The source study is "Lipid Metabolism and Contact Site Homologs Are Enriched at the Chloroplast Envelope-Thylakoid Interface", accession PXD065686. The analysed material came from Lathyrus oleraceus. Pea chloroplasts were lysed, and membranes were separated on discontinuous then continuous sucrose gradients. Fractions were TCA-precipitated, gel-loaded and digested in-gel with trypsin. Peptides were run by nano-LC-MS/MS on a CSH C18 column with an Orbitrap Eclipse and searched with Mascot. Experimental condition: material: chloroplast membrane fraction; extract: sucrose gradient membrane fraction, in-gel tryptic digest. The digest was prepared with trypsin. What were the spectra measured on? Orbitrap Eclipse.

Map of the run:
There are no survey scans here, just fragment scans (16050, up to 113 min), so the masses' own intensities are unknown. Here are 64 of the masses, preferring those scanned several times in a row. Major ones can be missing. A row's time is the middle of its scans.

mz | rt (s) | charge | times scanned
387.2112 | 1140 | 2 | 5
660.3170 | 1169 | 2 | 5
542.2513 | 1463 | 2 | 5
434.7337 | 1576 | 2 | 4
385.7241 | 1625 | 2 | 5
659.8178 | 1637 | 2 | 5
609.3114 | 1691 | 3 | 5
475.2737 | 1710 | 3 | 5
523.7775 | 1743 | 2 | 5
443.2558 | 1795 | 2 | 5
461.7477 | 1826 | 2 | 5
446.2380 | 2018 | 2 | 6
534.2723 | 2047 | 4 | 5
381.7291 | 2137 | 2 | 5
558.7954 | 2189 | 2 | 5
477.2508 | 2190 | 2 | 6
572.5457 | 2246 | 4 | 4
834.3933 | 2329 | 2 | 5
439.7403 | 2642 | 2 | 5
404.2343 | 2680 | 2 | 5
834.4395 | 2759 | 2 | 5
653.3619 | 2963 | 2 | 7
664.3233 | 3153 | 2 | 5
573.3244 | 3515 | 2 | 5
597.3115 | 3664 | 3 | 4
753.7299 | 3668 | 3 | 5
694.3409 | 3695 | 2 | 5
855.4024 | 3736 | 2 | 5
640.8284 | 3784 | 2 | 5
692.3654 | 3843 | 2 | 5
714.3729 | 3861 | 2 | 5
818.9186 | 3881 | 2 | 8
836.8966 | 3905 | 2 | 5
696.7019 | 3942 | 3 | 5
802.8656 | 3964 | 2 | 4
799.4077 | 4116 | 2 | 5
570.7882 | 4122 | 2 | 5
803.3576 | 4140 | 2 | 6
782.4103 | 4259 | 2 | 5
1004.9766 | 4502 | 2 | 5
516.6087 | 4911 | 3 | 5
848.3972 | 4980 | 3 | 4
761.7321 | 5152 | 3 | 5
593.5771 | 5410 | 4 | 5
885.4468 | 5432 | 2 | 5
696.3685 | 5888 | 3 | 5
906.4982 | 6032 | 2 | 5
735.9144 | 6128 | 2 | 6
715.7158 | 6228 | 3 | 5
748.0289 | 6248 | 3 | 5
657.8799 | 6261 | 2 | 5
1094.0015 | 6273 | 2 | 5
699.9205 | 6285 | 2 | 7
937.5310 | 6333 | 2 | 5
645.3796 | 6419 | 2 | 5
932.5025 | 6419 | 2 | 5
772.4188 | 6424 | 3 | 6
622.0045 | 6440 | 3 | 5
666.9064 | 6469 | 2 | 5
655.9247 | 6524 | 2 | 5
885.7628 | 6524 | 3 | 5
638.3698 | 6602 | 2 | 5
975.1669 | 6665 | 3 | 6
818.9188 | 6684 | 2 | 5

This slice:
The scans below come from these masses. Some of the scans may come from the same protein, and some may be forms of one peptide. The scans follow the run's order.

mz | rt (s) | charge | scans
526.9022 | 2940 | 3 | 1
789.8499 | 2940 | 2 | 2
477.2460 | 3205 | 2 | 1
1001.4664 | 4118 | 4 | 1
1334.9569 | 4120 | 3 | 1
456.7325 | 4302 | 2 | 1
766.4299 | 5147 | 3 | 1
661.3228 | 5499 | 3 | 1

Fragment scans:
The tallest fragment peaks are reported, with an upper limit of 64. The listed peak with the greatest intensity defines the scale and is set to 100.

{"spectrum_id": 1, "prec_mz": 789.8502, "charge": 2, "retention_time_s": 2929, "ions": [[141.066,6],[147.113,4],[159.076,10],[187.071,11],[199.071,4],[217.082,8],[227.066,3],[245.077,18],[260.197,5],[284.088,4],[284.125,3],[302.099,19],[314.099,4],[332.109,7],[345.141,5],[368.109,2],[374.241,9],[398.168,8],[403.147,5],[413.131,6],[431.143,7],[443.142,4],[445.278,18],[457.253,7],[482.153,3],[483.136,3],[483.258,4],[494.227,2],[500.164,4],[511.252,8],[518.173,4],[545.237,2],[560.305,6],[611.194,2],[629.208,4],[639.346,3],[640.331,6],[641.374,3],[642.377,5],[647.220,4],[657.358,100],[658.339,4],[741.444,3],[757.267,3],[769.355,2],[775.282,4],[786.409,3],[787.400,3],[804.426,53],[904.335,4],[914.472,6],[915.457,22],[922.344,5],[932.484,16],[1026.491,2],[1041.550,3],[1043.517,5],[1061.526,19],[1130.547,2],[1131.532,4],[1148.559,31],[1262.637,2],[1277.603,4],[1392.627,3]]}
Matched peaks:
ion	m/z
y1	147.113
y2	260.197
y3	374.241
y4	445.278
y5	560.305
y6	657.358
y7	804.426
y8	932.484
y9	1061.526
y10	1148.559
y11	1277.603
y12	1392.627
b2	187.071
b3	302.099
b4	431.143
b5	518.173
b6	647.220
b7	775.282
b8	922.344
y6-H2O	639.346
y6-NH3	640.331
y7-H2O	786.409
y7-NH3	787.400
y8-H2O	914.472
y8-NH3	915.457
y9-H2O	1043.517
y10-H2O	1130.547
y10-NH3	1131.532
b3-H2O	284.088
b4-H2O	413.131
b5-H2O	500.164
b6-H2O	629.208
b7-H2O	757.267
b8-H2O	904.335
a2	159.076
a4	403.147
internal-ES-H2O	199.071
internal-ES	217.082
internal-ED-H2O	227.066
internal-ED	245.077
internal-PDA	284.125
internal-DES-H2O	314.099
internal-DES	332.109
internal-SEQ	345.141
internal-PDAN	398.168
internal-PDANL	511.252
Proposed sequence: GEDESEQFPDANLK
Certainty: 99%
Source protein: Uncharacterized protein (KIW84_076220, A0A9D4VXI3)

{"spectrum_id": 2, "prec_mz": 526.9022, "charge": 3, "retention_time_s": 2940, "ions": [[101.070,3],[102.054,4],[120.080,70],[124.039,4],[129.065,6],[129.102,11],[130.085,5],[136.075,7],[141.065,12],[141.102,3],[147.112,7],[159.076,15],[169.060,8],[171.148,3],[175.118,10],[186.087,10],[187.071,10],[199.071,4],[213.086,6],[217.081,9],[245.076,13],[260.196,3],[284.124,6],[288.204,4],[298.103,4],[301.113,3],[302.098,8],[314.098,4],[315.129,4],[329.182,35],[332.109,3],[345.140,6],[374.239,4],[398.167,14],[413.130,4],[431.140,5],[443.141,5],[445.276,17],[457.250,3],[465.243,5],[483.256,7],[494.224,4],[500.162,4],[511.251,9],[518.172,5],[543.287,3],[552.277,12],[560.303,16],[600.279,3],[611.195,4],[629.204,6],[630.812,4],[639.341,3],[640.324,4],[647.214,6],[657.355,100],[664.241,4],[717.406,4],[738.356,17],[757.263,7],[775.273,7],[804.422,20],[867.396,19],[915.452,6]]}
The same neutral mass as scan 1, at another charge and at about the same time. Recurring here: that scan's b7, y1, y2, y3, y4, y5, y6 and y7.
Matched peaks:
ion	m/z
y1	147.112
y2	260.196
y3	374.239
y4	445.276
y5	560.303
y6	657.355
y6 2+	329.182
y7	804.422
b2	187.071
b3	302.098
b4	431.140
b5	518.172
b6	647.214
b7	775.273
y1-H2O	129.102
y1-NH3	130.085
y6-H2O	639.341
y6-NH3	640.324
y8-NH3	915.452
b2-H2O	169.060
b4-H2O	413.130
b5-H2O	500.162
b6-H2O	629.204
b7-H2O	757.263
a2	159.076
internal-AN	186.087
internal-ES-H2O	199.071
internal-PD	213.086
internal-ES	217.081
internal-ED	245.076
internal-PDA	284.124
internal-DAN	301.113
internal-DES-H2O	314.098
internal-DES	332.109
internal-SEQ	345.140
internal-PDAN	398.167
internal-PDANL	511.251
Q immonium	101.070
E immonium	102.054
F immonium	120.080
Proposed sequence: GEDESEQFPDANLK
Certainty: 99%
Source protein: Uncharacterized protein (KIW84_076220, A0A9D4VXI3)

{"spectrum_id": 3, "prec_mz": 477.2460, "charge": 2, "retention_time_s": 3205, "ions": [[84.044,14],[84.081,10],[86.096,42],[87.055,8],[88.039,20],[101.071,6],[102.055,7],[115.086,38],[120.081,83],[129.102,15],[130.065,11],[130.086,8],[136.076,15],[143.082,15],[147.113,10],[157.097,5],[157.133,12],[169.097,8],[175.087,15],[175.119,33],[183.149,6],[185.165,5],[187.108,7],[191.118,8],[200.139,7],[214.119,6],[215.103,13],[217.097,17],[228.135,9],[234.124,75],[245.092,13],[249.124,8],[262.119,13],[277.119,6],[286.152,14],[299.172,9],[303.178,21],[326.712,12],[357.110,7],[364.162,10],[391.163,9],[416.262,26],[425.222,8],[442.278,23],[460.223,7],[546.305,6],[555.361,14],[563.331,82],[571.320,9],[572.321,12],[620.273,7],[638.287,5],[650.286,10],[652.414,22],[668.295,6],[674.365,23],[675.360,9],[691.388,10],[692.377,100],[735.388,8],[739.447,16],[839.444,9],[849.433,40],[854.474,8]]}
Matched peaks:
ion	m/z
y1	175.119
y2	303.178
y3	416.262
y4	563.331
y5	692.377
y6	839.444
b2	262.119
b3	391.163
y2-NH3	286.152
y4-NH3	546.305
b2-NH3	245.092
a1	87.055
a2	234.124
internal-FQ(deam)-CO	249.124
internal-FQ(deam)	277.119
Q-NH3 immonium	84.044
L/I immonium	86.096
Q immonium	101.071
F immonium	120.081
Proposed sequence: NFQ(deam)FIQR
Certainty: 99%
Source protein: Uncharacterized protein (KIW84_076220, A0A9D4VXI3)

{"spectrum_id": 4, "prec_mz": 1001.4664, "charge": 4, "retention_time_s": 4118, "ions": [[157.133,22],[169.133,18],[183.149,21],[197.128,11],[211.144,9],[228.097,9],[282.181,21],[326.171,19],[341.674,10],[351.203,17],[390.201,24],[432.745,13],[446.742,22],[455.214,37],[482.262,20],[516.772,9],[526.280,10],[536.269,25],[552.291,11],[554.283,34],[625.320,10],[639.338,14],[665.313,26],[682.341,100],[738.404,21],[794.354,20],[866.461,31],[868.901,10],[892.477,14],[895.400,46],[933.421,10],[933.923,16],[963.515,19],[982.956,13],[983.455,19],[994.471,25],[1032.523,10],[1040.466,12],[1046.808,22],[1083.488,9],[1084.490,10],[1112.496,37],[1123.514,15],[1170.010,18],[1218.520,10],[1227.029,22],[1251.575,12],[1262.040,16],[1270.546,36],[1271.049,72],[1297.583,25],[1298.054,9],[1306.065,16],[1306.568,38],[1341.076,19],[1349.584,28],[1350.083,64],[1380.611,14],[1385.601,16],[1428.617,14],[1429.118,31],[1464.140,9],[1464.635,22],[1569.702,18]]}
Matched peaks:
ion	m/z
y5	536.269
y6	665.313
y7	794.354
y8	895.400
y9	994.471
y10	1123.514
y11	1251.575
y12	1380.611
y15 2+	868.901
y16 2+	933.421
y17 2+	982.956
y18 2+	1040.466
y20 2+	1112.496
y21 2+	1170.010
y22 2+	1227.029
y23 2+	1270.546
y24 2+	1306.065
y25 2+	1349.584
y27 2+	1428.617
y28 2+	1464.140
b3	282.181
b6	639.338
b7	738.404
b8	866.461
b9	963.515
y22-NH3 2+	1218.520
y23-NH3 2+	1262.040
y25-NH3 2+	1341.076
a2	157.133
internal-PV-CO	169.133
internal-LP-CO	183.149
internal-PV	197.128
internal-LP	211.144
internal-PVE	326.171
internal-PVEE	455.214
internal-PVEEV	554.283
internal-PVEEVQ	682.341
y16 2+ M+1	933.923
y17 2+ M+1	983.455
y23 2+ M+1	1271.049
y24 2+ M+1	1306.568
y25 2+ M+1	1350.083
y27 2+ M+1	1429.118
y28 2+ M+1	1464.635
Proposed sequence: ALPVEEVQPLASASASNDGSDVENNKEQEVTEESNTSK
Certainty: 99%
Source protein: Inner membrane protein PPF-1, chloroplastic (PPF-1, Q9FY06)

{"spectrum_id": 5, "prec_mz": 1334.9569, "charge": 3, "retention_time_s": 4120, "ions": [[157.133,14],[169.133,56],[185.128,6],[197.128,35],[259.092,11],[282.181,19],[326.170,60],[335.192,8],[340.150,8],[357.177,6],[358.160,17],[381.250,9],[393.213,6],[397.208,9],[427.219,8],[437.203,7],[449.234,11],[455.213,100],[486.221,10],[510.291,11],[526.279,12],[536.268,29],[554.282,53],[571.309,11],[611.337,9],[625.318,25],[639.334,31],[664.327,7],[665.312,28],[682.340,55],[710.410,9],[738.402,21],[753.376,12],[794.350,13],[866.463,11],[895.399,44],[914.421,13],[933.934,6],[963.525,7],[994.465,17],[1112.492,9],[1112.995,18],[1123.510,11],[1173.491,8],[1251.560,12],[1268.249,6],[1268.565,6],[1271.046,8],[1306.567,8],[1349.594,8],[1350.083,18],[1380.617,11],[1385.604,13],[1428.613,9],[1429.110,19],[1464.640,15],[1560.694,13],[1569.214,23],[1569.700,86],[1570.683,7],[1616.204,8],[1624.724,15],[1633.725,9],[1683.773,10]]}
The same neutral mass as scan 4, in a different charge state and at about the same time. Recurring here: that scan's y8, y9, y10, y11, y12, y20 2+, y25 2+ and y27 2+.
Matched peaks:
ion	m/z
y3	335.192
y4	449.234
y5	536.268
y6	665.312
y7	794.350
y8	895.399
y9	994.465
y10	1123.510
y11	1251.560
y12	1380.617
y20 2+	1112.492
y25 2+	1349.594
y27 2+	1428.613
y30 2+	1569.214
b2	185.128
b3	282.181
b4	381.250
b5	510.291
b6	639.334
b7	738.402
b8	866.463
y30-NH3 2+	1560.694
y31-NH3 2+	1624.724
a2	157.133
a6	611.337
a7	710.410
internal-PVE	326.170
internal-VEE-H2O	340.150
internal-EVQ	357.177
internal-VEE	358.160
internal-PVEE	455.213
internal-EEVQ	486.221
internal-PVEEV	554.282
internal-PVEEVQ	682.340
y20 2+ M+1	1112.995
y27 2+ M+1	1429.110
Proposed sequence: ALPVEEVQPLASASASNDGSDVENNKEQEVTEESNTSK
Certainty: 99%
Source protein: Inner membrane protein PPF-1, chloroplastic (PPF-1, Q9FY06)

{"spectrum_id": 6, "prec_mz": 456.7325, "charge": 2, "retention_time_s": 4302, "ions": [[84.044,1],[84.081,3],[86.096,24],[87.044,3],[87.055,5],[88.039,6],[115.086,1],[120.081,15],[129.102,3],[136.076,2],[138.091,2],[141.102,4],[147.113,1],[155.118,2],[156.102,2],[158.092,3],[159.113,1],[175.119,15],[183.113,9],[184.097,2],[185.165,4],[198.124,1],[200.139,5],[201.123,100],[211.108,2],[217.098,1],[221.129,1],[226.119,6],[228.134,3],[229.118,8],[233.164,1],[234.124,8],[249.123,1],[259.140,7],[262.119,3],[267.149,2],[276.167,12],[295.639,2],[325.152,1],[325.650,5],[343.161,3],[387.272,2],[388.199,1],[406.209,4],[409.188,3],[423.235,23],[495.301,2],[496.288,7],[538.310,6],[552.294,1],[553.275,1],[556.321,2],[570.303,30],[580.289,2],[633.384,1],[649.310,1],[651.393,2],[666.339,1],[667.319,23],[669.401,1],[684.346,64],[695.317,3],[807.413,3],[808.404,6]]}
Matched peaks:
ion	m/z
y1	175.119
y2	276.167
y3	423.235
y4	570.303
y5	684.346
b2	229.118
b3	343.161
y1-NH3	158.092
y2-NH3	259.140
y3-NH3	406.209
y4-H2O	552.294
y4-NH3	553.275
y5-H2O	666.339
y5-NH3	667.319
b2-H2O	211.108
b3-H2O	325.152
a1	88.039
a2	201.123
internal-LN-CO	200.139
internal-FT-CO	221.129
internal-LN	228.134
internal-NF-CO	234.124
internal-FT	249.123
internal-NF	262.119
internal-NFF	409.188
L/I immonium	86.096
N immonium	87.055
F immonium	120.081
Proposed sequence: N(deam)LNFFTR
Certainty: 98%
Source protein: Uncharacterized protein (KIW84_076220, A0A9D4VXI3)

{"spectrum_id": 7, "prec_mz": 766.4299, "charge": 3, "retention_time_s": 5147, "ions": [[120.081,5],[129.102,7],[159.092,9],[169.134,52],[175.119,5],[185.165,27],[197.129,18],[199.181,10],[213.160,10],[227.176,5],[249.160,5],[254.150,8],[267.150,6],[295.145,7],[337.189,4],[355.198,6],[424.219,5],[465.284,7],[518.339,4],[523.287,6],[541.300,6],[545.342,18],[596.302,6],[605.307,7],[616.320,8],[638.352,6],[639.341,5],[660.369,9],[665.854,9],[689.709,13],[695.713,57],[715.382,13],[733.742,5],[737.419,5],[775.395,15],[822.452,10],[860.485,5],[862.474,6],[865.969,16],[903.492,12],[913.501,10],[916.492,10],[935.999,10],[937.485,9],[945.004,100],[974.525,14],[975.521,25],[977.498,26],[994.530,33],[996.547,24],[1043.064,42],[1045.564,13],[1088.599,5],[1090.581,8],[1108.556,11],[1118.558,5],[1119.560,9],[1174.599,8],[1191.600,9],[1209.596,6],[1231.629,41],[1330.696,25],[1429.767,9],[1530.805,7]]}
Matched peaks:
ion	m/z
y1	175.119
y5	545.342
y6	660.369
y7	775.395
y8	903.492
y9	974.525
y10	1045.564
y10 2+	523.287
y11	1174.599
y12	1231.629
y12 2+	616.320
y13	1330.696
y13 2+	665.854
y14	1429.767
y14 2+	715.382
y15	1530.805
y16 2+	822.452
y17 2+	865.969
y18 2+	916.492
y19 2+	945.004
y20 2+	994.530
y21 2+	1043.064
y21 3+	695.713
b2	213.160
y19-H2O 2+	935.999
a2	185.165
internal-PV-CO	169.134
internal-PV	197.129
internal-PVG	254.150
internal-PVGT	355.198
Proposed sequence: VLPVGTSLTVVGEAAKDDVGTIR
Certainty: 99%
Source protein: RING-type E3 ubiquitin transferase (KIW84_064611, A0A9D4WAR0)
Another precursor seems to contribute: IITHPNFNGNTLDNDIM(ox)LIK [z=3] - b2 227.176, b4 465.284, y7 862.474, b8 937.485, y8 977.498, y9 1090.581, b10 1108.556, b11 1209.596

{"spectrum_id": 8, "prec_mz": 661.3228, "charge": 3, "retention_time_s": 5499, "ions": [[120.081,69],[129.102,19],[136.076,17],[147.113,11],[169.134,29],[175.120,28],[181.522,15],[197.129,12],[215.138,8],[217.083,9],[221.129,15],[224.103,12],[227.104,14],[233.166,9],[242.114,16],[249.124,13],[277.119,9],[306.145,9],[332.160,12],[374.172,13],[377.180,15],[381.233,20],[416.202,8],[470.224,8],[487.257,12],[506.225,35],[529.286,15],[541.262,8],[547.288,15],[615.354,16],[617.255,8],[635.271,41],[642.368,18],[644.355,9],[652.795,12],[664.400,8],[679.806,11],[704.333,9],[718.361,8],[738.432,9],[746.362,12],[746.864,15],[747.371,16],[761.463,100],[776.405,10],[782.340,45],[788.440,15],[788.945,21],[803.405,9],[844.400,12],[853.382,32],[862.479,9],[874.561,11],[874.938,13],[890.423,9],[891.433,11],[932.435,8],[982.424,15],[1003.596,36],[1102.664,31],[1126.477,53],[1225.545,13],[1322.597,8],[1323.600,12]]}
Matched peaks:
ion	m/z
y1	175.120
y3	377.180
y4	506.225
y5	635.271
y6	782.340
y7	853.382
y8	982.424
y10	1126.477
y11	1225.545
y12	1322.597
b6	547.288
y5-H2O	617.255
y12-H2O 2+	652.795
b5-H2O	416.202
b6-H2O	529.286
b7-H2O	642.368
internal-TGF	306.145
F immonium	120.081
y12 M+1	1323.600
Proposed sequence: GATGFLLPVGSEAFEESDR
Certainty: 99%
Source protein: RING-type E3 ubiquitin transferase (KIW84_064611, A0A9D4WAR0)

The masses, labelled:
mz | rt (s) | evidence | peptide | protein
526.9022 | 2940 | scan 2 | GEDESEQFPDANLK | Uncharacterized protein (A0A9D4VXI3)
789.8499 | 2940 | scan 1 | GEDESEQFPDANLK | Uncharacterized protein (A0A9D4VXI3)
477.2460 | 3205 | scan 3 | NFQ(deam)FIQR | Uncharacterized protein (A0A9D4VXI3)
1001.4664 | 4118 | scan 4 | ALPVEEVQPLASASASNDGSDVENNKEQEVTEESNTSK | PPF-1
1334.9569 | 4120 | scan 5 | ALPVEEVQPLASASASNDGSDVENNKEQEVTEESNTSK | PPF-1
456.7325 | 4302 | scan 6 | N(deam)LNFFTR | Uncharacterized protein (A0A9D4VXI3)
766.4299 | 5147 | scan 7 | VLPVGTSLTVVGEAAKDDVGTIR | RING-type E3 ubiquitin transferase (A0A9D4WAR0)
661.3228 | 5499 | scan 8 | GATGFLLPVGSEAFEESDR | RING-type E3 ubiquitin transferase (A0A9D4WAR0)

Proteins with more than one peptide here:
- Scans 1, 2, 3 and 6: 3 peptides of Uncharacterized protein (KIW84_076220, A0A9D4VXI3). These scans cover residues 17-30, 71-77 and 99-105 of its 135 residues.
- Scans 7 and 8: 2 peptides of RING-type E3 ubiquitin transferase (KIW84_064611, A0A9D4WAR0). These scans cover residues 175-193 and 217-239 of its 386 residues.